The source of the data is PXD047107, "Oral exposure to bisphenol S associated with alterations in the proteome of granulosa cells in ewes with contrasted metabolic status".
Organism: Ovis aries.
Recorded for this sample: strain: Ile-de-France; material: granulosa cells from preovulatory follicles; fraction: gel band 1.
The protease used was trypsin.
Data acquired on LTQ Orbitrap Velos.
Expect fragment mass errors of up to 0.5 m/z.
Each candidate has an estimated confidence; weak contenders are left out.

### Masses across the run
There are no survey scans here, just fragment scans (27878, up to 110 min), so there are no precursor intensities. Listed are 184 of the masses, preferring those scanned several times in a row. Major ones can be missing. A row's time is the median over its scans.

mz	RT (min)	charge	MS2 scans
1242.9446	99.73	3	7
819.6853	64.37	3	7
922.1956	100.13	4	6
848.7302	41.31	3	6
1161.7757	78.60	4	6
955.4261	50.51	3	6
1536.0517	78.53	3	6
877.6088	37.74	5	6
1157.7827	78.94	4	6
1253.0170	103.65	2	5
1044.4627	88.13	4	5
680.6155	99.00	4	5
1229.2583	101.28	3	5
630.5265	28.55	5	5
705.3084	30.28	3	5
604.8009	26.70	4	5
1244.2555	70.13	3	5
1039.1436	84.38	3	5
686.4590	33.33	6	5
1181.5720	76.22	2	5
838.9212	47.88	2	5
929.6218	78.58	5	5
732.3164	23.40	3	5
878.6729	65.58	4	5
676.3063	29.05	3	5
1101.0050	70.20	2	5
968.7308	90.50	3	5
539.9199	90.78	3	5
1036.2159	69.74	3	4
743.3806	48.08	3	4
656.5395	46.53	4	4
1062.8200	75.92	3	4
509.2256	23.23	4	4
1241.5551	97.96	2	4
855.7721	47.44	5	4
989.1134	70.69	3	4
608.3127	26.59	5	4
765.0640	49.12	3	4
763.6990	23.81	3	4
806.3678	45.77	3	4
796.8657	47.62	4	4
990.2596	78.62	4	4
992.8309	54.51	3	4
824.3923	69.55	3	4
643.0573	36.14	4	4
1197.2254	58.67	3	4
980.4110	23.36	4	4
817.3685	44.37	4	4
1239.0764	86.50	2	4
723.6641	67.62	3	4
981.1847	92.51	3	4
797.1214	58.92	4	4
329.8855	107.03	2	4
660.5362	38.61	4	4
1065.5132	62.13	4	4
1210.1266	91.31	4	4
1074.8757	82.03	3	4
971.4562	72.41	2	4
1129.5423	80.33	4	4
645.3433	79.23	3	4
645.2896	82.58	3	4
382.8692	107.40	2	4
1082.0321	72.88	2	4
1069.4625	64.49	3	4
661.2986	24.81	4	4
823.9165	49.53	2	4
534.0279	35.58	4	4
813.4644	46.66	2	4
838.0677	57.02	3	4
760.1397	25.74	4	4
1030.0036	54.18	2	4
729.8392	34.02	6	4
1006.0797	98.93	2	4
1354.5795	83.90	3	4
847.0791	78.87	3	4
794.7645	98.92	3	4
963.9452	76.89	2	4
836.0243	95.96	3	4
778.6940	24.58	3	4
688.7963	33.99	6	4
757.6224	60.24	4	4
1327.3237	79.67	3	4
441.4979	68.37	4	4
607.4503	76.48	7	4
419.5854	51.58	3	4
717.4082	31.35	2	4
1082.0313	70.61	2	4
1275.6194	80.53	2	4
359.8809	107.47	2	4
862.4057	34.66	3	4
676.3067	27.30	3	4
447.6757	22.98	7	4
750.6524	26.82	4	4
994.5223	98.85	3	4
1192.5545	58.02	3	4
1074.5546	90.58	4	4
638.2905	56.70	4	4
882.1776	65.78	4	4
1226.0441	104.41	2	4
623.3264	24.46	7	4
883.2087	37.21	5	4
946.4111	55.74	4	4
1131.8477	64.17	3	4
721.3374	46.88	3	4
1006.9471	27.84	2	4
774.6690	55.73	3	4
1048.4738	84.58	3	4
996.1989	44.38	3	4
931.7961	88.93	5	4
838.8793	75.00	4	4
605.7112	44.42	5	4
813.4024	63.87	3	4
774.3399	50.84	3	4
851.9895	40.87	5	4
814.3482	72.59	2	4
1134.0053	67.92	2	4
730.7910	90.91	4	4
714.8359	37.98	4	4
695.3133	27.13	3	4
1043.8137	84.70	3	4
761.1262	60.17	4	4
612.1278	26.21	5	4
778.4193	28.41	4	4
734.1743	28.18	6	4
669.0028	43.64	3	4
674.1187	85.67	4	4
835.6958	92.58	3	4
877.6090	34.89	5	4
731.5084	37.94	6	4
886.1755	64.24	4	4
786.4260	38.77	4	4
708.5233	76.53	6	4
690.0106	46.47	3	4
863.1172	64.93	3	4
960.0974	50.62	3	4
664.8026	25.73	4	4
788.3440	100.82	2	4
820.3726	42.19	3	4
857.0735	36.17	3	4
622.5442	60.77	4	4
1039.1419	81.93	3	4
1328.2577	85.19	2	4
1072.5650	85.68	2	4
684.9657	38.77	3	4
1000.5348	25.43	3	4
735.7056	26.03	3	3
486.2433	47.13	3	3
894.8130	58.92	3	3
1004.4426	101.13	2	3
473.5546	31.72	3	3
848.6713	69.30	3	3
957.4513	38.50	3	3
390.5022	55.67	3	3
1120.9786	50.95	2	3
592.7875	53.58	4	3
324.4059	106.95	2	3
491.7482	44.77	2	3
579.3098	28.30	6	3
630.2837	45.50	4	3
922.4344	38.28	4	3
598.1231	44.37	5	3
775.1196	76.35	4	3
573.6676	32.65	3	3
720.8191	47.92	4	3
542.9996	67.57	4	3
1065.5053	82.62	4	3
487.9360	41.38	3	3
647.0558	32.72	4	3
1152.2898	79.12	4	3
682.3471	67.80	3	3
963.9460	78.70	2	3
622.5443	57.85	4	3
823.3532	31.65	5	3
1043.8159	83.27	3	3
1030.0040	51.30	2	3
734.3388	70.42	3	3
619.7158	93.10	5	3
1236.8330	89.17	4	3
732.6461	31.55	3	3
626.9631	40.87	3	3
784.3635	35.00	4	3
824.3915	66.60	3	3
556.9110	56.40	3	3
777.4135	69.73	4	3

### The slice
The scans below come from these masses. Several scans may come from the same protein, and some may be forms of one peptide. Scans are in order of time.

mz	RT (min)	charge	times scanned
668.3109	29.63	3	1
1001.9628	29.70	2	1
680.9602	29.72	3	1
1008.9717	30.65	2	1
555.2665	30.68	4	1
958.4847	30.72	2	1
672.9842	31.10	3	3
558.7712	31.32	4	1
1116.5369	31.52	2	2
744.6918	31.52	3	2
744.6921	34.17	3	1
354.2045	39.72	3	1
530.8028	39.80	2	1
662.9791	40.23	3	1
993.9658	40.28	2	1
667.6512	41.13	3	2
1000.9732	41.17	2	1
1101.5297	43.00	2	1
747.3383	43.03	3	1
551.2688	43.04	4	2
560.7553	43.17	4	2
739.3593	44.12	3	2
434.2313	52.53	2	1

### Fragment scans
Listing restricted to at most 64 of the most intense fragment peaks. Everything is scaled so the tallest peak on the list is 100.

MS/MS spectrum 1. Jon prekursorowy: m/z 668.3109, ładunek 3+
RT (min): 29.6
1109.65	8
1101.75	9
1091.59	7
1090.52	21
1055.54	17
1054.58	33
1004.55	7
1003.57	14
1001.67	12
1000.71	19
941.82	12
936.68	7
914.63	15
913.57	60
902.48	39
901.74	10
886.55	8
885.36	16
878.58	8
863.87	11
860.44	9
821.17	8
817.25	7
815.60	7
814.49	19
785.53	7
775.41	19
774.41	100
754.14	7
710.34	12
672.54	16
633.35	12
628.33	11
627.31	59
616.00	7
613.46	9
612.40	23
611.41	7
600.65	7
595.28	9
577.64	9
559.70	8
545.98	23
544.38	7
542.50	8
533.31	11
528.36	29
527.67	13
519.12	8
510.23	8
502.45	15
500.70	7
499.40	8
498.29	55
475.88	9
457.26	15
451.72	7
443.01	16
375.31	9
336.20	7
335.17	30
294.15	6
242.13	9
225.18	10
Ion assignments:
m/z 335.17: y2 +C[Carbamidomethyl]R
m/z 498.29: y3 +Y
m/z 627.31: y4 +E
m/z 774.41: y5 +M[Oxidation]
m/z 902.48: y6 +Q
m/z 451.72: y6^2
m/z 1003.57: y7 +T
m/z 502.45: y7^2
m/z 1090.52: y8 +S
m/z 545.98: y8^2
m/z 595.28: y9^2 +V
m/z 242.13: b2 +IQ
m/z 612.40: b5 +KLE
m/z 814.49: b7 +SD
m/z 913.57: b8 +V
m/z 457.26: b8^2
m/z 1000.71: b9 +S
m/z 500.70: b9^2
m/z 1101.75: b10 +T
m/z 885.36: y6-NH3
m/z 936.68: y15-H2O^2
m/z 225.18: b2-NH3
m/z 542.50: b10-H2O^2
m/z 499.40: y3 iso1
m/z 613.46: b5 iso1
m/z 628.33: y4 iso1
m/z 775.41: y5 iso1
m/z 815.60: b7 iso1
m/z 886.55: y6-NH3 iso1
m/z 914.63: b8 iso1
m/z 1001.67: b9 iso1
m/z 1004.55: y7 iso1
m/z 1091.59: y8 iso1
ID: IQKLESDVSTQM[Oxidation]EYC[Carbamidomethyl]R
Match confidence: 99%
Could also be: nothing close

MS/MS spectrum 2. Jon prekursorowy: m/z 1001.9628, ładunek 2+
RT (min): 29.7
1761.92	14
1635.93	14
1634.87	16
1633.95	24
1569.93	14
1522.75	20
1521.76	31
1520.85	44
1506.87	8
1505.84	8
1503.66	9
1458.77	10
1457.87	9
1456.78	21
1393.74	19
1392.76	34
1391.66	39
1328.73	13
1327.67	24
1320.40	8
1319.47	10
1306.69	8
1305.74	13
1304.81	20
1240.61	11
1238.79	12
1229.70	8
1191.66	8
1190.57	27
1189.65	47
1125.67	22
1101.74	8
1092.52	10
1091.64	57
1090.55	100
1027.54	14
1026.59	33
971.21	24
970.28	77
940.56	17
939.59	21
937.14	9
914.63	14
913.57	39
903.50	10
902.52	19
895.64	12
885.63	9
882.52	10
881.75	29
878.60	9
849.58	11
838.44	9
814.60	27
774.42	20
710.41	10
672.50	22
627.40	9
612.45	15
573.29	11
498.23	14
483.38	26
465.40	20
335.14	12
Same neutral mass as scan 1, in a different charge state and at about the same time. Recurring here: scan 1's b8, b10, y2, y3, y4, y5, y6 and y8.
Ion assignments:
m/z 335.14: y2 +C[Carbamidomethyl]R
m/z 498.23: y3 +Y
m/z 627.40: y4 +E
m/z 774.42: y5 +M[Oxidation]
m/z 902.52: y6 +Q
m/z 1090.55: y8 +ST
m/z 1189.65: y9 +V
m/z 1391.66: y11 +SD
m/z 1520.85: y12 +E
m/z 1633.95: y13 +L
m/z 1761.92: y14 +K
m/z 881.75: y14^2
m/z 483.38: b4
m/z 612.45: b5 +E
m/z 814.60: b7 +SD
m/z 913.57: b8 +V
m/z 1101.74: b10 +ST
m/z 1229.70: b11 +Q
m/z 1505.84: b13 +M[Oxidation]E
m/z 1503.66: y12-NH3
m/z 465.40: b4-H2O
m/z 895.64: b8-H2O
m/z 885.63: a8
m/z 903.50: y6 iso1
m/z 914.63: b8 iso1
m/z 1091.64: y8 iso1
m/z 1190.57: y9 iso1
m/z 1392.76: y11 iso1
m/z 1506.87: b13 iso1
m/z 1521.76: y12 iso1
m/z 1634.87: y13 iso1
ID: IQKLESDVSTQM[Oxidation]EYC[Carbamidomethyl]R
Match confidence: 99%
Could also be: nothing close

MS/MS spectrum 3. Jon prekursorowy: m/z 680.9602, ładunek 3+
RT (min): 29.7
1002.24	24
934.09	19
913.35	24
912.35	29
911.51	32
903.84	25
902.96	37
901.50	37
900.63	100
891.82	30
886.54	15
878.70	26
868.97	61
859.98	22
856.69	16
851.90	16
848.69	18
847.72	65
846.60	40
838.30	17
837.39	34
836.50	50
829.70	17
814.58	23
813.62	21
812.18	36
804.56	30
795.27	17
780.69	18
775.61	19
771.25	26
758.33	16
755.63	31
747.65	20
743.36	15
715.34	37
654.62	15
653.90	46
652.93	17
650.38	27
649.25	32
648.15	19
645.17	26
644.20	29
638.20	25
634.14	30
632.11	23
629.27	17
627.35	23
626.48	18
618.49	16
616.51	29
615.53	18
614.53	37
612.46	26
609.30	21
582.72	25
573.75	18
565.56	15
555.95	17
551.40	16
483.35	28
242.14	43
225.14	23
Relative to scan 2, this peptide measures about 37.95 Da heavier. The peaks in common include scan 2's b4, b5 and b7. Moved by the same mass, divided by the ion's charge: that scan's y5 to 812.18, y14^2 to 900.63.
Ion assignments:
m/z 812.18: y5
m/z 614.53: y9^2
m/z 715.34: y11^2 +SD
m/z 836.50: y13^2 +LE
m/z 900.63: y14^2 +K
m/z 242.14: b2 +IQ
m/z 483.35: b4 +KL
m/z 612.46: b5 +E
m/z 814.58: b7 +SD
m/z 551.40: b10^2 +VST
m/z 934.09: b15^2
m/z 648.15: y4-NH3
m/z 225.14: b2-NH3
ID: IQKLESDVSTQM[Oxidation]EYC[Carbamidomethyl]R plus a calcium ion in place of two protons (+37.947 Da), site not determined
Match confidence: 90%
Could also be: nothing close

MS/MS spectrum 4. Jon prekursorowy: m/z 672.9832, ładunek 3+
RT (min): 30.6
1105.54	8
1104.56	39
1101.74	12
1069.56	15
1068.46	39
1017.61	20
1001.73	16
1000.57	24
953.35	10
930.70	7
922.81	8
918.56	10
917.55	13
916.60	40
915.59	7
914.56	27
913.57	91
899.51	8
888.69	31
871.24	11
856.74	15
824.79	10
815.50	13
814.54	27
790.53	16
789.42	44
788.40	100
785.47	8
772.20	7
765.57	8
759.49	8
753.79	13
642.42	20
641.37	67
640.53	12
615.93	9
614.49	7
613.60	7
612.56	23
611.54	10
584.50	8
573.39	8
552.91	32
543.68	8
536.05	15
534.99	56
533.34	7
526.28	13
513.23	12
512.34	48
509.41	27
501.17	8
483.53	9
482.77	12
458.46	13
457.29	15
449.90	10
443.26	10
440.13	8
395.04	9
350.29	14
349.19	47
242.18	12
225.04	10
Compared with scan 2, the neutral mass is about 14.02 Da heavier. Shared peaks include scan 2's b5, b7, b8 and b10. Shifted by that mass: scan 2's y2 to 349.19, y3 to 512.34, y4 to 641.37, y5 to 788.40, y6 to 916.60.
Ion assignments:
m/z 349.19: y2 +C[Carbamidomethyl]R[Methyl]
m/z 512.34: y3 +Y
m/z 641.37: y4 +E
m/z 788.40: y5 +M[Oxidation]
m/z 916.60: y6 +Q
m/z 1017.61: y7 +T
m/z 509.41: y7^2
m/z 1104.56: y8 +S
m/z 552.91: y8^2
m/z 824.79: y13^2
m/z 888.69: y14^2 +K
m/z 612.56: b5
m/z 814.54: b7 +SD
m/z 913.57: b8 +V
m/z 457.29: b8^2
m/z 501.17: b9^2 +S
m/z 1101.74: b10 +T
m/z 753.79: b13^2 +QM[Oxidation]E
m/z 584.50: a5
m/z 242.18: b2 or b4^2
m/z 1000.57: b9 or y7-NH3
m/z 513.23: y3 iso1
m/z 613.60: b5 iso1
m/z 642.42: y4 iso1
m/z 789.42: y5 iso1
m/z 815.50: b7 iso1
m/z 914.56: b8 iso1
m/z 917.55: y6 iso1
m/z 1105.54: y8 iso1
ID: IQKLESDVSTQM[Oxidation]EYC[Carbamidomethyl]R[Methyl]
Match confidence: 85%
Could also be: another sequence or form (prob. 15%)

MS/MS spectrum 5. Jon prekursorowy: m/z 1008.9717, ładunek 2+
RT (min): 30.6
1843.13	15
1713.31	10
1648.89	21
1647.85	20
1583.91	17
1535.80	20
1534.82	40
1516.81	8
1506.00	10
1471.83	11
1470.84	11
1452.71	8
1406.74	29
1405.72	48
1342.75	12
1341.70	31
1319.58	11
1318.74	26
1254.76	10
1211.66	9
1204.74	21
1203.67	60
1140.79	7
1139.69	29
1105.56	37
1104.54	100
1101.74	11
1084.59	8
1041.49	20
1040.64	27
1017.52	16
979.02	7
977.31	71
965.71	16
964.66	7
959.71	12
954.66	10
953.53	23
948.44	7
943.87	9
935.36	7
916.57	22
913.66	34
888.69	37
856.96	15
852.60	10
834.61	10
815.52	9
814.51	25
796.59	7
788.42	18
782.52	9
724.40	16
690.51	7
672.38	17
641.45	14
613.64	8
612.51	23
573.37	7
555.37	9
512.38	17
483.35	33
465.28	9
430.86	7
Against scan 2, this peptide measures about 14.02 Da heavier. Recurring here: that scan's b4, b5, b7, b8, b10 and b13. Moved by the same mass: that scan's y3 to 512.38, y4 to 641.45, y5 to 788.42, y6 to 916.57, y8 to 1104.54.
Ion assignments:
m/z 512.38: y3 +YC[Propionamide]R
m/z 641.45: y4 +E
m/z 788.42: y5 +M[Oxidation]
m/z 916.57: y6 +Q
m/z 1017.52: y7 +T
m/z 1104.54: y8 +S
m/z 1203.67: y9 +V
m/z 1318.74: y10 +D
m/z 1405.72: y11 +S
m/z 1534.82: y12 +E
m/z 1647.85: y13 +L
m/z 888.69: y14^2 +K
m/z 483.35: b4
m/z 612.51: b5 +E
m/z 814.51: b7 +SD
m/z 913.66: b8 +V
m/z 1101.74: b10 +ST
m/z 1506.00: b13 +QM[Oxidation]E
m/z 1516.81: y12-H2O
m/z 796.59: b7-H2O
m/z 1084.59: b10-NH3
m/z 1211.66: b11-H2O
m/z 613.64: b5 iso1
m/z 815.52: b7 iso1
m/z 1105.56: y8 iso1
m/z 1204.74: y9 iso1
m/z 1319.58: y10 iso1
m/z 1406.74: y11 iso1
m/z 1535.80: y12 iso1
m/z 1648.89: y13 iso1
ID: IQKLESDVSTQM[Oxidation]EYC[Propionamide]R
Match confidence: 85%
Could also be: another sequence or form (prob. 15%)

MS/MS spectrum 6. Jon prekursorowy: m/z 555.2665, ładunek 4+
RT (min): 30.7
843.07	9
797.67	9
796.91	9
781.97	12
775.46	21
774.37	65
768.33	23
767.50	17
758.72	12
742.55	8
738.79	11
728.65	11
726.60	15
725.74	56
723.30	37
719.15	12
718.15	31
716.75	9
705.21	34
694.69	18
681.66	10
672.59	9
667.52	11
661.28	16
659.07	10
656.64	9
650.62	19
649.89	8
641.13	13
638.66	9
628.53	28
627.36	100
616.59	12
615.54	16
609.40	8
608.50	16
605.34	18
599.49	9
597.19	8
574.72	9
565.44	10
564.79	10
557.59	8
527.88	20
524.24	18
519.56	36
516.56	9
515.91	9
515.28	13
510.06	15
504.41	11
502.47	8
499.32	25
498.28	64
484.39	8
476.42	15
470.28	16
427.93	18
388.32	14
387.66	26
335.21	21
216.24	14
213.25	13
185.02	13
Against scan 2, this peptide measures about 215.13 Da heavier. The peaks in common include scan 2's y2, y3, y4 and y5.
Ion assignments:
m/z 335.21: y2 +C[Carbamidomethyl]R
m/z 498.28: y3 +Y
m/z 627.36: y4 +E
m/z 774.37: y5 +M[Oxidation]
m/z 216.24: b2 +SK
m/z 515.28: b9^2
m/z 564.79: b10^2 +V
m/z 608.50: b11^2 +S
m/z 659.07: b12^2 +T
m/z 723.30: b13^2 +Q
m/z 499.32: y3 iso1
m/z 628.53: y4 iso1
m/z 775.46: y5 iso1
ID: SKIQKLESDVSTQM[Oxidation]EYC[Carbamidomethyl]R
Match confidence: 99%
Could also be: nothing close

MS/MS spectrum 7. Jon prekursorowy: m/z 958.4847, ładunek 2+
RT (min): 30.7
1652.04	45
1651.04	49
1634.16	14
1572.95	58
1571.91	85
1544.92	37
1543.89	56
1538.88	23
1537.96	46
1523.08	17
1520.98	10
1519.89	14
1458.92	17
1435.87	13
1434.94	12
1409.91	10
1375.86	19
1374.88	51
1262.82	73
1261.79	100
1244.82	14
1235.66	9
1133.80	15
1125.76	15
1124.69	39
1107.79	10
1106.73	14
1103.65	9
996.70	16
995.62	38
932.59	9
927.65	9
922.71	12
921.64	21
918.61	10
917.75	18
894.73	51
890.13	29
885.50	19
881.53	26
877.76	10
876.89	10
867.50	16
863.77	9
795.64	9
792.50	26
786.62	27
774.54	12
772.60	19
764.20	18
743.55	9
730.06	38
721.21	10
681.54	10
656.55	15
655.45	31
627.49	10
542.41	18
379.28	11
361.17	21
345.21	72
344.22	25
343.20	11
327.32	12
Ion assignments: -
ID: not identified

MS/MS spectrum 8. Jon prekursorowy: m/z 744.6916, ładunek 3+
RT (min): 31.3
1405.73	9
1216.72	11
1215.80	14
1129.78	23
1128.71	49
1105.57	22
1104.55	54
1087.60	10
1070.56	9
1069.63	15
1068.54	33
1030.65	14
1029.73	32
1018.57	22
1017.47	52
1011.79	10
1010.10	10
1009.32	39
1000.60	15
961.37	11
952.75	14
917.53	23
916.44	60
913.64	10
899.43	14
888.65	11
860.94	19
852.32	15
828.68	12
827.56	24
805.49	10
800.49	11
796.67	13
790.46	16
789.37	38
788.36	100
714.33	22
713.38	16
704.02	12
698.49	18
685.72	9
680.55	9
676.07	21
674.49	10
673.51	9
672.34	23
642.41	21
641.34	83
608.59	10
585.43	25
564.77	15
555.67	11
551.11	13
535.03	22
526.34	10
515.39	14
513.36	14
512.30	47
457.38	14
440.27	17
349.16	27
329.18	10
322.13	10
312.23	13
Against scan 6, this peptide measures about 14.02 Da heavier. Recurring here: scan 6's b9^2, b10^2 and b11^2. Shifted by that mass: scan 6's y2 to 349.16, y3 to 512.30, y4 to 641.34, y5 to 788.36.
Ion assignments:
m/z 349.16: y2 +C[Propionamide]R
m/z 512.30: y3 +Y
m/z 641.34: y4 +E
m/z 788.36: y5 +M[Oxidation]
m/z 916.44: y6 +Q
m/z 1017.47: y7 +T
m/z 1104.55: y8 +S
m/z 1405.73: y11 +SDV
m/z 888.65: y14^2 +KLE
m/z 952.75: y15^2 +Q
m/z 1009.32: y16^2 +I
m/z 329.18: b3 +SKI
m/z 457.38: b4 +Q
m/z 585.43: b5 +K
m/z 698.49: b6 +L
m/z 827.56: b7 +E
m/z 515.39: b9^2 +SD
m/z 1128.71: b10 +V
m/z 564.77: b10^2
m/z 1215.80: b11 +S
m/z 608.59: b11^2
m/z 796.67: b14^2 +TQM[Oxidation]
m/z 860.94: b15^2 +E
m/z 1029.73: b17^2 +YC[Propionamide]
m/z 899.43: y6-NH3
m/z 312.23: b3-NH3
m/z 440.27: b4-NH3
m/z 680.55: b6-H2O
m/z 513.36: y3 iso1
m/z 642.41: y4 iso1
m/z 789.37: y5 iso1
m/z 828.68: b7 iso1
m/z 917.53: y6 iso1
m/z 1018.57: y7 iso1
m/z 1105.57: y8 iso1
m/z 1129.78: b10 iso1
m/z 1216.72: b11 iso1
ID: SKIQKLESDVSTQM[Oxidation]EYC[Propionamide]R
Match confidence: 75%
Could also be: another sequence or form (prob. 25%)

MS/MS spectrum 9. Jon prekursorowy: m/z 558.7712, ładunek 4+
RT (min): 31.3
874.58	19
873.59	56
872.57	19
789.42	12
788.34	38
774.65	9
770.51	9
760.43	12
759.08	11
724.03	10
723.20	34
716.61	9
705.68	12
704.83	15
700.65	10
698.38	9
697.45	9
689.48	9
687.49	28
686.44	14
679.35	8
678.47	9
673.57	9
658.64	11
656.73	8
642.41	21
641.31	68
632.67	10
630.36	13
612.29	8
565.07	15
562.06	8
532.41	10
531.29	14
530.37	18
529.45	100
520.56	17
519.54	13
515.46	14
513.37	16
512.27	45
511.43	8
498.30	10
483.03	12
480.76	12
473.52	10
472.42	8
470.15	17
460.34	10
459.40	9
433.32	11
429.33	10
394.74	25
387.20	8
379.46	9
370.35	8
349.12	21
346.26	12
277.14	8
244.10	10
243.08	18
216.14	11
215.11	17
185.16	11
Compared with scan 6, the neutral mass is about 14.02 Da heavier. Recurring here: that scan's b9^2, b10^2 and b13^2. Shifted by that mass: scan 6's y2 to 349.12, y3 to 512.27, y4 to 641.31, y5 to 788.34.
Ion assignments:
m/z 349.12: y2 +C[Propionamide]R
m/z 512.27: y3 +Y
m/z 641.31: y4 +E
m/z 788.34: y5 +M[Oxidation]
m/z 515.46: b9^2
m/z 565.07: b10^2 +V
m/z 723.20: b13^2 +STQ
m/z 513.37: y3 iso1
m/z 642.41: y4 iso1
m/z 789.42: y5 iso1
ID: SKIQKLESDVSTQM[Oxidation]EYC[Propionamide]R
Match confidence: 85%
Could also be: another sequence or form (prob. 15%)

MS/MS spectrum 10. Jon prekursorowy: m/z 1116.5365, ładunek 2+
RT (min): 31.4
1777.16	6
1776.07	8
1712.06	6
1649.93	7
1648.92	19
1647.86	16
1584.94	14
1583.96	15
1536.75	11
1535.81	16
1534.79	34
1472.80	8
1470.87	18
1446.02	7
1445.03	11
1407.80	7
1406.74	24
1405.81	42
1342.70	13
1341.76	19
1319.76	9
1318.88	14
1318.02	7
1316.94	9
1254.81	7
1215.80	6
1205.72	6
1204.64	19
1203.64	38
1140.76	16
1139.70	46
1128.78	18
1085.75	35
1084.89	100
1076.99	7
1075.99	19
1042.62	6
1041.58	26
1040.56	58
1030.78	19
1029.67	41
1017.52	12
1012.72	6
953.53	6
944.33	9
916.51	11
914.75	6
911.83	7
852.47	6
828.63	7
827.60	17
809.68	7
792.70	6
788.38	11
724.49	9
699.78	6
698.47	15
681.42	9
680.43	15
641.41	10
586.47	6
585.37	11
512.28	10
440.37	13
Compared with scan 4, this peptide measures about 215.13 Da heavier. The peaks in common include scan 4's y4, y5, y6 and y7. Shifted by that mass: that scan's b5 to 827.60 (b7 here), b7 to 1029.67 (b9 here), b8 to 1128.78 (b10 here), b10 to 1316.94 (b12 here).
Ion assignments:
m/z 641.41: y4
m/z 788.38: y5 +M[Oxidation]
m/z 916.51: y6 +Q
m/z 1017.52: y7 +T
m/z 1203.64: y9 +VS
m/z 1318.88: y10 +D
m/z 1405.81: y11 +S
m/z 1534.79: y12 +E
m/z 1647.86: y13 +L
m/z 1776.07: y14 +K
m/z 585.37: b5
m/z 698.47: b6 +L
m/z 827.60: b7 +E
m/z 914.75: b8 +S
m/z 1029.67: b9 +D
m/z 1128.78: b10 +V
m/z 1215.80: b11 +S
m/z 1316.94: b12 +T
m/z 1445.03: b13 +Q
m/z 440.37: b4-NH3
m/z 809.68: b7-H2O
m/z 1012.72: b9-NH3
m/z 586.47: b5 iso1
m/z 828.63: b7 iso1
m/z 1030.78: b9 iso1
m/z 1204.64: y9 iso1
m/z 1318.02: b12 iso1
m/z 1319.76: y10 iso1
m/z 1406.74: y11 iso1
m/z 1446.02: b13 iso1
m/z 1535.81: y12 iso1
m/z 1648.92: y13 iso1
m/z 1777.16: y14 iso1
ID: SKIQKLESDVSTQM[Oxidation]E[Methyl]YC[Carbamidomethyl]R
Match confidence: 60%
Could also be: SKIQKLESDVSTQM[Oxidation]EYC[Carbamidomethyl]R[Methyl] (prob. 30%)

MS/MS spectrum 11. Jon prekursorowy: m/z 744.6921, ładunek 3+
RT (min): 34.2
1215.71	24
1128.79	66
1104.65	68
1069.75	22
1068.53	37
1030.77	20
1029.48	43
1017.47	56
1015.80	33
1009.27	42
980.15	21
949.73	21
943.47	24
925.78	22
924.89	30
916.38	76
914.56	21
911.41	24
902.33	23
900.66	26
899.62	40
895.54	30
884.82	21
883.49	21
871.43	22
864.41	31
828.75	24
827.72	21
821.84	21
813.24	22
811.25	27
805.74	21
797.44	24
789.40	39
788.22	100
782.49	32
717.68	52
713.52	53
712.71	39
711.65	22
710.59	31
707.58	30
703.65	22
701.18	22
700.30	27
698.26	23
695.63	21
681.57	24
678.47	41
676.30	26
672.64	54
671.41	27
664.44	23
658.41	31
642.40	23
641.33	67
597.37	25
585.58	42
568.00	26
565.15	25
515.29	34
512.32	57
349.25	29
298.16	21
Compared with scan 6, the neutral mass is about 14.02 Da heavier. The peaks in common include scan 6's b9^2 and b10^2. Moved by the same mass: scan 6's y2 to 349.25, y3 to 512.32, y4 to 641.33, y5 to 788.22.
Ion assignments:
m/z 349.25: y2 +C[Carbamidomethyl]R[Methyl]
m/z 512.32: y3 +Y
m/z 641.33: y4 +E
m/z 788.22: y5 +M[Oxidation]
m/z 916.38: y6 +Q
m/z 1017.47: y7 +T
m/z 1104.65: y8 +S
m/z 703.65: y11^2 +SDV
m/z 1009.27: y16^2
m/z 585.58: b5
m/z 827.72: b7 +LE
m/z 914.56: b8 +S
m/z 1029.48: b9 +D
m/z 515.29: b9^2
m/z 1128.79: b10 +V
m/z 565.15: b10^2
m/z 1215.71: b11 +S
m/z 681.57: b6-NH3
m/z 642.40: y4 iso1
m/z 789.40: y5 iso1
ID: SKIQKLESDVSTQM[Oxidation]EYC[Carbamidomethyl]R[Methyl]
Match confidence: 50%
Could also be: SKIQKLESDVSTQM[Oxidation]E[Methyl]YC[Carbamidomethyl]R (prob. 35%); another sequence or form (prob. 15%)

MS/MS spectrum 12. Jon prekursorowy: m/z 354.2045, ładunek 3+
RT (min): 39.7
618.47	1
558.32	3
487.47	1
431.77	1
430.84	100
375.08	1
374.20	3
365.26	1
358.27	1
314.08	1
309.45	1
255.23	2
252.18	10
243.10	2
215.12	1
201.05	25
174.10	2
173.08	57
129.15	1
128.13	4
Ion assignments:
m/z 252.18: y4^2
m/z 374.20: y6^2 +ED
m/z 430.84: y7^2 +L
m/z 201.05: b2 +SI
m/z 558.32: b5 +LED
m/z 173.08: a2
ID: SILEDLRSK
Match confidence: 99%
Could also be: nothing close

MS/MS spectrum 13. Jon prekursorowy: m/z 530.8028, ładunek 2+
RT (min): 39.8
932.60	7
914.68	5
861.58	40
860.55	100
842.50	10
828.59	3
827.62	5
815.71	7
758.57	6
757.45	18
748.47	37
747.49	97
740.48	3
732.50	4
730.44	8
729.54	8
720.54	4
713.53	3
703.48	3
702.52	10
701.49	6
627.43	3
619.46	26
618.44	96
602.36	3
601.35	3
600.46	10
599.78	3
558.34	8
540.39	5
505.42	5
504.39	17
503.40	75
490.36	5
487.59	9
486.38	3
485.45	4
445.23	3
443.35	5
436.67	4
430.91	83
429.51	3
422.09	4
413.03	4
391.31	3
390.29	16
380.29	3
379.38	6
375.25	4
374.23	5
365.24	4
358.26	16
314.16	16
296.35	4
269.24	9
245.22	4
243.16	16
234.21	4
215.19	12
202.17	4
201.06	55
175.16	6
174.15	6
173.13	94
The same neutral mass as scan 12, in a different charge state and at about the same time. Recurring here: that scan's b2, b5, y6^2 and y7^2.
Ion assignments:
m/z 234.21: y2 +SK
m/z 390.29: y3 +R
m/z 503.40: y4 +L
m/z 618.44: y5 +D
m/z 747.49: y6 +E
m/z 374.23: y6^2
m/z 860.55: y7 +L
m/z 430.91: y7^2
m/z 487.59: y8^2 +I
m/z 201.06: b2 +SI
m/z 314.16: b3 +L
m/z 443.35: b4 +E
m/z 558.34: b5 +D
m/z 827.62: b7 +LR
m/z 914.68: b8 +S
m/z 485.45: y4-H2O
m/z 600.46: y5-H2O
m/z 729.54: y6-H2O
m/z 842.50: y7-H2O
m/z 296.35: b3-H2O
m/z 540.39: b5-H2O
m/z 173.13: a2
m/z 391.31: y3 iso1
m/z 504.39: y4 iso1
m/z 619.46: y5 iso1
m/z 748.47: y6 iso1
m/z 828.59: b7 iso1
m/z 861.58: y7 iso1
ID: SILEDLRSK
Match confidence: 99%
Could also be: nothing close

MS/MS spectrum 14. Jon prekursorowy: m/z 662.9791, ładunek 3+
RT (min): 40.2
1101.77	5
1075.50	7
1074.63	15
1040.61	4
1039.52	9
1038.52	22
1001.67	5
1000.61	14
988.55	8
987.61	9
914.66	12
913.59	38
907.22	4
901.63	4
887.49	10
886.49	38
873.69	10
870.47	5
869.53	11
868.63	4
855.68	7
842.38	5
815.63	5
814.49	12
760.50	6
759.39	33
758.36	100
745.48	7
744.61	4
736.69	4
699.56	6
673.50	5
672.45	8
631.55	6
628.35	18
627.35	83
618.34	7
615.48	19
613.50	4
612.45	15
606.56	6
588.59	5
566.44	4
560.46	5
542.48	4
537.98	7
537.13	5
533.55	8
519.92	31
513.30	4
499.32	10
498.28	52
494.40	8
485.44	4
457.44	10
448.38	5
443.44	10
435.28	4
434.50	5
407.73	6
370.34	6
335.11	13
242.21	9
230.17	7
Relative to scan 1, this peptide measures about 16.00 Da lighter. Recurring here: scan 1's b7, b8, b8^2, b9, b10, y2, y3 and y4. Moved by the same mass, divided by the ion's charge: scan 1's y5 to 758.36, y6 to 886.49, y7 to 987.61, y7^2 to 494.40, y8 to 1074.63.
Ion assignments:
m/z 335.11: y2 +C[Carbamidomethyl]R
m/z 498.28: y3 +Y
m/z 627.35: y4 +E
m/z 758.36: y5 +M
m/z 886.49: y6 +Q
m/z 987.61: y7 +T
m/z 494.40: y7^2
m/z 1074.63: y8 +S
m/z 537.98: y8^2
m/z 873.69: y14^2
m/z 242.21: b2 +IQ
m/z 370.34: b3 +K
m/z 612.45: b5 +LE
m/z 699.56: b6 +S
m/z 814.49: b7 +D
m/z 913.59: b8 +V
m/z 457.44: b8^2
m/z 1000.61: b9 +S
m/z 1101.77: b10 +T
m/z 615.48: b11^2 +Q
m/z 745.48: b13^2 +ME
m/z 907.22: b15^2 +YC[Carbamidomethyl]
m/z 499.32: y3 iso1
m/z 613.50: b5 iso1
m/z 628.35: y4 iso1
m/z 759.39: y5 iso1
m/z 815.63: b7 iso1
m/z 887.49: y6 iso1
m/z 914.66: b8 iso1
m/z 1001.67: b9 iso1
m/z 1075.50: y8 iso1
ID: IQKLESDVSTQMEYC[Carbamidomethyl]R
Match confidence: 99%
Could also be: nothing close

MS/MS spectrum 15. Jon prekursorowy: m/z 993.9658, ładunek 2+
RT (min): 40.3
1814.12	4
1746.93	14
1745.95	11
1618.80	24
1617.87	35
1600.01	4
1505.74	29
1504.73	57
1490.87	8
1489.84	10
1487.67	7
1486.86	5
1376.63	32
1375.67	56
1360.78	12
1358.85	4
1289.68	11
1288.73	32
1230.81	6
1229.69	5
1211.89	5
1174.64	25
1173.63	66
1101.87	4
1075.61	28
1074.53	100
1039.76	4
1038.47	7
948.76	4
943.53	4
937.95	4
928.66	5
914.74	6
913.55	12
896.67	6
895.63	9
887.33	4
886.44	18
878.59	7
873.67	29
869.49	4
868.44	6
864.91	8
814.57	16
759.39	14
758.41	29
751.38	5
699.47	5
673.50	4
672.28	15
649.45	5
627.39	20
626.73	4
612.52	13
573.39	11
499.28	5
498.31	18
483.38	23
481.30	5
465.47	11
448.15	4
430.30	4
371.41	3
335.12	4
The same neutral mass as scan 14, in a different charge state and at about the same time. The peaks in common include scan 14's b10, y2, y3, y4, y5, y6, y8 and y14^2.
Ion assignments:
m/z 335.12: y2 +C[Carbamidomethyl]R
m/z 498.31: y3 +Y
m/z 627.39: y4 +E
m/z 758.41: y5 +M
m/z 886.44: y6 +Q
m/z 1074.53: y8 +ST
m/z 1173.63: y9 +V
m/z 1288.73: y10 +D
m/z 1375.67: y11 +S
m/z 1504.73: y12 +E
m/z 1617.87: y13 +L
m/z 1745.95: y14 +K
m/z 873.67: y14^2
m/z 483.38: b4
m/z 612.52: b5 +E
m/z 699.47: b6 +S
m/z 814.57: b7 +D
m/z 913.55: b8 +V
m/z 1101.87: b10 +ST
m/z 1229.69: b11 +Q
m/z 1360.78: b12 +M
m/z 1489.84: b13 +E
m/z 481.30: y3-NH3
m/z 868.44: y6-H2O
m/z 1487.67: y12-NH3
m/z 928.66: y15-H2O^2
m/z 465.47: b4-H2O
m/z 895.63: b8-H2O
m/z 499.28: y3 iso1
m/z 759.39: y5 iso1
m/z 887.33: y6 iso1
m/z 914.74: b8 iso1
m/z 1075.61: y8 iso1
m/z 1174.64: y9 iso1
m/z 1289.68: y10 iso1
m/z 1376.63: y11 iso1
m/z 1490.87: b13 iso1
m/z 1505.74: y12 iso1
m/z 1618.80: y13 iso1
m/z 1746.93: y14 iso1
ID: IQKLESDVSTQMEYC[Carbamidomethyl]R
Match confidence: 99%
Could also be: nothing close

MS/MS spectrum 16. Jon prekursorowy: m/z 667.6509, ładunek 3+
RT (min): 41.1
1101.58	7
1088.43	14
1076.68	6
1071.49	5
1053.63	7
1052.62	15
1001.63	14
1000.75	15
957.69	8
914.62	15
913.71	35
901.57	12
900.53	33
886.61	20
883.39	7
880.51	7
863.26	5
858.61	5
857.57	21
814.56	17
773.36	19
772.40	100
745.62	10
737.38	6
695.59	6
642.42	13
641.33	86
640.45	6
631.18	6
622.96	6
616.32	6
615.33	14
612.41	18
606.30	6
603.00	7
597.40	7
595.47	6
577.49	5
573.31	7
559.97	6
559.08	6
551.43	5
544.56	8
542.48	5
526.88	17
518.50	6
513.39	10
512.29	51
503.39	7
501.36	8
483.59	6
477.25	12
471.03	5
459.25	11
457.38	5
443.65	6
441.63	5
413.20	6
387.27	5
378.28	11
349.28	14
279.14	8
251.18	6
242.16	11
Compared with scan 15, this peptide measures about 14.01 Da heavier. Recurring here: scan 15's b4, b5, b7, b8 and b10. Moved by the same mass: scan 15's y2 to 349.28, y3 to 512.29, y4 to 641.33, y5 to 772.40, y6 to 900.53.
Ion assignments:
m/z 349.28: y2 +C[Propionamide]R
m/z 512.29: y3 +Y
m/z 641.33: y4 +E
m/z 772.40: y5 +M
m/z 900.53: y6 +Q
m/z 1088.43: y8 +ST
m/z 695.59: y11^2 +SDV
m/z 880.51: y14^2 +KLE
m/z 242.16: b2 +IQ
m/z 483.59: b4 +KL
m/z 612.41: b5 +E
m/z 814.56: b7 +SD
m/z 913.71: b8 +V
m/z 457.38: b8^2
m/z 1000.75: b9 +S
m/z 1101.58: b10 +T
m/z 551.43: b10^2
m/z 615.33: b11^2 +Q
m/z 745.62: b13^2 +ME
m/z 883.39: y6-NH3
m/z 595.47: b5-NH3
m/z 513.39: y3 iso1
m/z 642.42: y4 iso1
m/z 773.36: y5 iso1
m/z 901.57: y6 iso1
m/z 914.62: b8 iso1
ID: IQKLESDVSTQMEYC[Propionamide]R
Match confidence: 75%
Could also be: another sequence or form (prob. 25%)

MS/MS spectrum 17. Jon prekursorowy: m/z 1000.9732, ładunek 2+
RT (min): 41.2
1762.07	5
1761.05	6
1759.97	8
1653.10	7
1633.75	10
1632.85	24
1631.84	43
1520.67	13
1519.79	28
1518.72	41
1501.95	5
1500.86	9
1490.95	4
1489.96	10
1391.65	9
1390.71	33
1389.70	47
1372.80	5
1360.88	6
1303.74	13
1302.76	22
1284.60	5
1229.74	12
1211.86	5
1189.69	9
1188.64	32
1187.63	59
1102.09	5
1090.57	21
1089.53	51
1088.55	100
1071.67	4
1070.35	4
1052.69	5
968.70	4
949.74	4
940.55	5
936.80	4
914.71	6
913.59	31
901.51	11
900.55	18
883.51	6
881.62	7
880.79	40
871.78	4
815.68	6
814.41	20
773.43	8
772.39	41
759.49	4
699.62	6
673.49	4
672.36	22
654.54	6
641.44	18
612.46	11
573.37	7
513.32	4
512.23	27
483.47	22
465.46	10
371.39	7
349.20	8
Relative to scan 15, the neutral mass is about 14.01 Da heavier. Recurring here: scan 15's b4, b5, b6, b7, b8, b11, b12 and b13. Moved by the same mass: scan 15's y2 to 349.20, y3 to 512.23, y4 to 641.44, y5 to 772.39, y6 to 900.55.
Ion assignments:
m/z 349.20: y2 +C[Propionamide]R
m/z 512.23: y3 +Y
m/z 641.44: y4 +E
m/z 772.39: y5 +M
m/z 900.55: y6 +Q
m/z 1088.55: y8 +ST
m/z 1187.63: y9 +V
m/z 1302.76: y10 +D
m/z 1389.70: y11 +S
m/z 1518.72: y12 +E
m/z 1631.84: y13 +L
m/z 1759.97: y14 +K
m/z 880.79: y14^2
m/z 483.47: b4
m/z 612.46: b5 +E
m/z 699.62: b6 +S
m/z 814.41: b7 +D
m/z 913.59: b8 +V
m/z 1229.74: b11 +STQ
m/z 1360.88: b12 +M
m/z 1489.96: b13 +E
m/z 883.51: y6-NH3
m/z 1284.60: y10-H2O
m/z 465.46: b4-H2O
m/z 1211.86: b11-H2O
m/z 513.32: y3 iso1
m/z 773.43: y5 iso1
m/z 901.51: y6 iso1
m/z 914.71: b8 iso1
m/z 1089.53: y8 iso1
m/z 1188.64: y9 iso1
m/z 1303.74: y10 iso1
m/z 1390.71: y11 iso1
m/z 1490.95: b13 iso1
m/z 1519.79: y12 iso1
m/z 1632.85: y13 iso1
m/z 1761.05: y14 iso1
ID: IQKLESDVSTQMEYC[Propionamide]R
Match confidence: 75%
Could also be: another sequence or form (prob. 25%)

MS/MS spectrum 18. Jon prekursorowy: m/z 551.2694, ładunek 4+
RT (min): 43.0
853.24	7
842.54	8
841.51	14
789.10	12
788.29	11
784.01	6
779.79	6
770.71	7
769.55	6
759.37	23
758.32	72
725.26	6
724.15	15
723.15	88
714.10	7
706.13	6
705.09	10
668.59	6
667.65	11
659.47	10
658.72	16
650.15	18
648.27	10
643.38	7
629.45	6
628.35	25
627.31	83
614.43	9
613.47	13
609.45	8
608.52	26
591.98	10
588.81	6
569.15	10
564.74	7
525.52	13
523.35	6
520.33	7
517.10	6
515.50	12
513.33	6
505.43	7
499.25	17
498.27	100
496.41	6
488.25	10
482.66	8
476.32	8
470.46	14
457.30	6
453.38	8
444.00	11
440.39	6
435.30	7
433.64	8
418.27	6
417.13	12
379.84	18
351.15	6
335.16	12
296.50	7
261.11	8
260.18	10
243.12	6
Compared with scan 6, the neutral mass is about 15.99 Da lighter. The peaks in common include that scan's b9^2, b11^2, b13^2, y2, y3 and y4. Moved by the same mass: scan 6's y5 to 758.32.
Ion assignments:
m/z 335.16: y2 +C[Carbamidomethyl]R
m/z 498.27: y3 +Y
m/z 627.31: y4 +E
m/z 758.32: y5 +M
m/z 379.84: y5^2
m/z 444.00: y6^2 +Q
m/z 457.30: b4
m/z 515.50: b9^2
m/z 608.52: b11^2 +VS
m/z 723.15: b13^2 +TQ
m/z 788.29: b14^2 +M
m/z 569.15: b15^3 +E
m/z 499.25: y3 iso1
m/z 628.35: y4 iso1
m/z 759.37: y5 iso1
ID: SKIQKLESDVSTQMEYC[Carbamidomethyl]R
Match confidence: 99%
Could also be: nothing close

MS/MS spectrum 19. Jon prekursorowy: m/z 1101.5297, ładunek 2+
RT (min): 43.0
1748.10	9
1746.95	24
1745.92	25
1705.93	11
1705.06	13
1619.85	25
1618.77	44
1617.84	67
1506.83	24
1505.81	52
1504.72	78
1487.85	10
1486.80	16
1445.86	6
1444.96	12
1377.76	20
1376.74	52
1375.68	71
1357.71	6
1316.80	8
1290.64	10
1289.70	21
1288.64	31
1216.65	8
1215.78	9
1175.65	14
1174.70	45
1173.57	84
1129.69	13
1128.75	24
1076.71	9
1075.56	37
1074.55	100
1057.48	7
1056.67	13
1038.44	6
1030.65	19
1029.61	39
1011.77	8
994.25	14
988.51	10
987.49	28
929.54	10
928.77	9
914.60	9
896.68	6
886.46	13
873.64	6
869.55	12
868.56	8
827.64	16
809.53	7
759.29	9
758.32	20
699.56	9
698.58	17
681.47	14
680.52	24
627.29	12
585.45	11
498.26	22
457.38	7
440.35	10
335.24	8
The same neutral mass as scan 18, in a different charge state and at about the same time. The peaks in common include that scan's b4, y2, y3, y4 and y5.
Ion assignments:
m/z 335.24: y2 +C[Carbamidomethyl]R
m/z 498.26: y3 +Y
m/z 627.29: y4 +E
m/z 758.32: y5 +M
m/z 886.46: y6 +Q
m/z 987.49: y7 +T
m/z 1074.55: y8 +S
m/z 1173.57: y9 +V
m/z 1288.64: y10 +D
m/z 1375.68: y11 +S
m/z 1504.72: y12 +E
m/z 1617.84: y13 +L
m/z 1745.92: y14 +K
m/z 873.64: y14^2
m/z 994.25: y16^2 +IQ
m/z 457.38: b4
m/z 585.45: b5 +K
m/z 698.58: b6 +L
m/z 827.64: b7 +E
m/z 914.60: b8 +S
m/z 1029.61: b9 +D
m/z 1128.75: b10 +V
m/z 1215.78: b11 +S
m/z 1316.80: b12 +T
m/z 1444.96: b13 +Q
m/z 1705.06: b15 +ME
m/z 868.56: y6-H2O
m/z 1357.71: y11-H2O
m/z 1486.80: y12-H2O
m/z 440.35: b4-NH3
m/z 680.52: b6-H2O
m/z 896.68: b8-H2O
m/z 699.56: b6 iso1
m/z 759.29: y5 iso1
m/z 988.51: y7 iso1
m/z 1030.65: b9 iso1
m/z 1075.56: y8 iso1
m/z 1129.69: b10 iso1
m/z 1174.70: y9 iso1
m/z 1216.65: b11 iso1
m/z 1289.70: y10 iso1
m/z 1376.74: y11 iso1
m/z 1445.86: b13 iso1
m/z 1487.85: y12-H2O iso1
m/z 1505.81: y12 iso1
m/z 1618.77: y13 iso1
m/z 1705.93: b15 iso1
m/z 1746.95: y14 iso1
ID: SKIQKLESDVSTQMEYC[Carbamidomethyl]R
Match confidence: 99%
Could also be: nothing close

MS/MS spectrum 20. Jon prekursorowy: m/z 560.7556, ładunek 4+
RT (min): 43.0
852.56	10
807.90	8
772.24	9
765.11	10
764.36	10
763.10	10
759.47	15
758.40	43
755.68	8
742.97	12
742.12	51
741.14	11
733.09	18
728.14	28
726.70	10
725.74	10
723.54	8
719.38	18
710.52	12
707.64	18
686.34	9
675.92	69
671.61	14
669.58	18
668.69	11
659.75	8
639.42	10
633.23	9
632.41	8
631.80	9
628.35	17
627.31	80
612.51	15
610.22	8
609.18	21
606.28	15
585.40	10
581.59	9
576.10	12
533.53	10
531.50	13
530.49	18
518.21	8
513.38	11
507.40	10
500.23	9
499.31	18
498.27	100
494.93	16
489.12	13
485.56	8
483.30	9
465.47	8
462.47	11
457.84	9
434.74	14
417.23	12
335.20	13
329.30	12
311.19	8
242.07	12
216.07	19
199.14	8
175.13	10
Ion assignments: -
ID: unidentified

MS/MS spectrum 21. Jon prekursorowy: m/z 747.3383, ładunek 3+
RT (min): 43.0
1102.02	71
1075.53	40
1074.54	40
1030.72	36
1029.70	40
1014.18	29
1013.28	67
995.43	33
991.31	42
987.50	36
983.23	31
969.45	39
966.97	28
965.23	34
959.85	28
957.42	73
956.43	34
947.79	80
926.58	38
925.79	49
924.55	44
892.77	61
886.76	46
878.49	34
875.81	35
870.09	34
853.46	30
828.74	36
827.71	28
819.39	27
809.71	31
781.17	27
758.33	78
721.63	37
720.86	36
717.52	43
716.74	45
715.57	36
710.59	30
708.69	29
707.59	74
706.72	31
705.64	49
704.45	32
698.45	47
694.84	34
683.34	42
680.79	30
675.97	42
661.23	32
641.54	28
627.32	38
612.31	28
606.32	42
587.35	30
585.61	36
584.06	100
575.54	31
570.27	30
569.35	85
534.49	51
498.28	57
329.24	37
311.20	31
Against scan 18, the neutral mass is about 37.94 Da heavier. The peaks in common include scan 18's y3, y4 and y5. Shifted by that mass, divided by the ion's charge: that scan's b9^2 to 534.49.
Ion assignments:
m/z 498.28: y3 +YC[Carbamidomethyl]R
m/z 627.32: y4 +E
m/z 758.33: y5 +M
m/z 987.50: y7 +TQ
m/z 1074.54: y8 +S
m/z 587.35: y9^2 +V
m/z 707.59: y11^2 +SD[Cation:Ca]
m/z 892.77: y14^2 +KLE
m/z 956.43: y15^2 +Q
m/z 1013.28: y16^2 +I
m/z 329.24: b3 +SKI
m/z 698.45: b6 +QKL
m/z 534.49: b9^2 +ESD[Cation:Ca]
m/z 584.06: b10^2 +V
m/z 819.39: y13-H2O^2
ID: SKIQKLESDVSTQMEYC[Carbamidomethyl]R with a calcium ion in place of two protons (+37.947 Da) (unlocalised)
Match confidence: 90%
Could also be: nothing close

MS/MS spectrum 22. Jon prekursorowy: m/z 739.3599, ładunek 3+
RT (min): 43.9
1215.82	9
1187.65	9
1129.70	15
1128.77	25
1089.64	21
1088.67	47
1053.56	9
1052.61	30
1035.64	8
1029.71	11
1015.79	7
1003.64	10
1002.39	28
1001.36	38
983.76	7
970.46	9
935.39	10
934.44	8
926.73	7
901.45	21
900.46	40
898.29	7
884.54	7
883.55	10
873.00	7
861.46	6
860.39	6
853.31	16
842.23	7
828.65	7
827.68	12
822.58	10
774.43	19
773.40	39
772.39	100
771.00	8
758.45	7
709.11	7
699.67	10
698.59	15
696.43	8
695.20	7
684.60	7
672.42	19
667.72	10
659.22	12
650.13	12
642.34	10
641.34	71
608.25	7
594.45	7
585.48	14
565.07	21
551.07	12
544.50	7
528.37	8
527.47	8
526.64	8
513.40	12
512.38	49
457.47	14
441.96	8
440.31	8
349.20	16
Relative to scan 18, the neutral mass is about 14.01 Da heavier. Recurring here: that scan's b4. Moved by the same mass: scan 18's y2 to 349.20, y3 to 512.38, y4 to 641.34, y5 to 772.39.
Ion assignments:
m/z 349.20: y2 +C[Carbamidomethyl]R[Methyl]
m/z 512.38: y3 +Y
m/z 641.34: y4 +E
m/z 772.39: y5 +M
m/z 900.46: y6 +Q
m/z 1088.67: y8 +ST
m/z 1187.65: y9 +V
m/z 594.45: y9^2
m/z 1001.36: y16^2
m/z 457.47: b4
m/z 585.48: b5 +K
m/z 698.59: b6 +L
m/z 827.68: b7 +E
m/z 1029.71: b9 +SD
m/z 1128.77: b10 +V
m/z 565.07: b10^2
m/z 1215.82: b11 +S
m/z 659.22: b12^2 +T
m/z 853.31: b15^2 +QME
m/z 934.44: b16^2 +Y
m/z 440.31: b4-NH3
m/z 650.13: b12-H2O^2
m/z 513.40: y3 iso1
m/z 642.34: y4 iso1
m/z 773.40: y5 iso1
m/z 828.65: b7 iso1
m/z 901.45: y6 iso1
m/z 1089.64: y8 iso1
m/z 1129.70: b10 iso1
ID: SKIQKLESDVSTQMEYC[Carbamidomethyl]R[Methyl]
Match confidence: 85%
Could also be: another sequence or form (prob. 15%)

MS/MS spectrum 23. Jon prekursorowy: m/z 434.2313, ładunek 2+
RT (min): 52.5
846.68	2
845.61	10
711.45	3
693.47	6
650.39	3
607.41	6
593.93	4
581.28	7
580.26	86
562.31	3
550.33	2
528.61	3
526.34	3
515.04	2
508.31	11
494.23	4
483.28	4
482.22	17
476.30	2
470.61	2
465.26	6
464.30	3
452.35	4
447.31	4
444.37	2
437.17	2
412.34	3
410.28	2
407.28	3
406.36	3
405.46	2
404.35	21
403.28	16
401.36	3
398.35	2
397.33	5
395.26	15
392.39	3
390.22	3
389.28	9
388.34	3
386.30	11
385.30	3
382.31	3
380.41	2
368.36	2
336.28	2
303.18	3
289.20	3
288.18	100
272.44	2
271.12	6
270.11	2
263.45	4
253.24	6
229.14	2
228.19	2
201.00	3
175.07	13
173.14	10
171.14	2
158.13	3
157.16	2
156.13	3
Ion assignments:
m/z 175.07: y1 +R
m/z 288.18: y2 +L
m/z 403.28: y3 +D
m/z 465.26: b4
m/z 580.26: b5 +D
m/z 693.47: b6 +L
m/z 158.13: y1-NH3
m/z 385.30: y3-H2O
m/z 386.30: y3-NH3
m/z 650.39: y5-NH3
m/z 447.31: b4-H2O
m/z 562.31: b5-H2O
m/z 173.14: a2
m/z 581.28: b5 iso1
ID: SILEDLR with a sodium ion in place of a proton (+21.982 Da); the site is not settled
Match confidence: 90%
Could also be: nothing close

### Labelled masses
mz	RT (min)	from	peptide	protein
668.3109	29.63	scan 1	IQKLESDVSTQM[Oxidation]EYC[Carbamidomethyl]R	Fibrinogen beta chain (A0A836CUX2)
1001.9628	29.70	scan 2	IQKLESDVSTQM[Oxidation]EYC[Carbamidomethyl]R	Fibrinogen beta chain (A0A836CUX2)
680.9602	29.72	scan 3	IQKLESDVSTQM[Oxidation]EYC[Carbamidomethyl]R, carrying a calcium ion in place of two protons (+37.947 Da) at an undetermined site	Fibrinogen beta chain (A0A836CUX2)
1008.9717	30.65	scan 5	IQKLESDVSTQM[Oxidation]EYC[Propionamide]R	Fibrinogen beta chain (A0A836CUX2)
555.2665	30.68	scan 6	SKIQKLESDVSTQM[Oxidation]EYC[Carbamidomethyl]R	Fibrinogen beta chain (A0A836CUX2)
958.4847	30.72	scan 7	not assigned	-
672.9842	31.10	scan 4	IQKLESDVSTQM[Oxidation]EYC[Carbamidomethyl]R[Methyl]	Fibrinogen beta chain (A0A836CUX2)
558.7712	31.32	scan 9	SKIQKLESDVSTQM[Oxidation]EYC[Propionamide]R	Fibrinogen beta chain (A0A836CUX2)
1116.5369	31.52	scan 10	SKIQKLESDVSTQM[Oxidation]E[Methyl]YC[Carbamidomethyl]R (site uncertain)	Fibrinogen beta chain (A0A836CUX2)
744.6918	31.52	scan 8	SKIQKLESDVSTQM[Oxidation]EYC[Propionamide]R (uncertain)	Fibrinogen beta chain (A0A836CUX2), if the peptide is right
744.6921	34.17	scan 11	SKIQKLESDVSTQM[Oxidation]EYC[Carbamidomethyl]R[Methyl] (site uncertain)	Fibrinogen beta chain (A0A836CUX2)
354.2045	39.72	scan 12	SILEDLRSK	Fibrinogen beta chain (A0A836CUX2)
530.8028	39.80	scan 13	SILEDLRSK	Fibrinogen beta chain (A0A836CUX2)
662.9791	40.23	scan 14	IQKLESDVSTQMEYC[Carbamidomethyl]R	Fibrinogen beta chain (A0A836CUX2)
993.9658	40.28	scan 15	IQKLESDVSTQMEYC[Carbamidomethyl]R	Fibrinogen beta chain (A0A836CUX2)
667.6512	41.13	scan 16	IQKLESDVSTQMEYC[Propionamide]R (uncertain)	Fibrinogen beta chain (A0A836CUX2), if the peptide is right
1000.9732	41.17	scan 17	IQKLESDVSTQMEYC[Propionamide]R (uncertain)	Fibrinogen beta chain (A0A836CUX2), if the peptide is right
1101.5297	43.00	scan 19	SKIQKLESDVSTQMEYC[Carbamidomethyl]R	Fibrinogen beta chain (A0A836CUX2)
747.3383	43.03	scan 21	SKIQKLESDVSTQMEYC[Carbamidomethyl]R plus a calcium ion in place of two protons (+37.947 Da), site not determined	Fibrinogen beta chain (A0A836CUX2)
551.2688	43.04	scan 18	SKIQKLESDVSTQMEYC[Carbamidomethyl]R	Fibrinogen beta chain (A0A836CUX2)
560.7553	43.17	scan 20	not assigned	-
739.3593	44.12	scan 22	SKIQKLESDVSTQMEYC[Carbamidomethyl]R[Methyl]	Fibrinogen beta chain (A0A836CUX2)
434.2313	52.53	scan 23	SILEDLR, carrying a sodium ion in place of a proton (+21.982 Da) at an undetermined site	Fibrinogen beta chain (A0A836CUX2)

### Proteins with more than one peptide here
- Scans 1, 2, 3, 4, 5, 6, 9, 10, 11, 12, 13, 14, 15, 18, 19, 21, 22 and 23: 4 peptides of Fibrinogen beta chain (JEQ12_007054, A0A836CUX2). These scans cover residues 203-227 of its 494 residues. Scans 8, 16 and 17 may belong here too.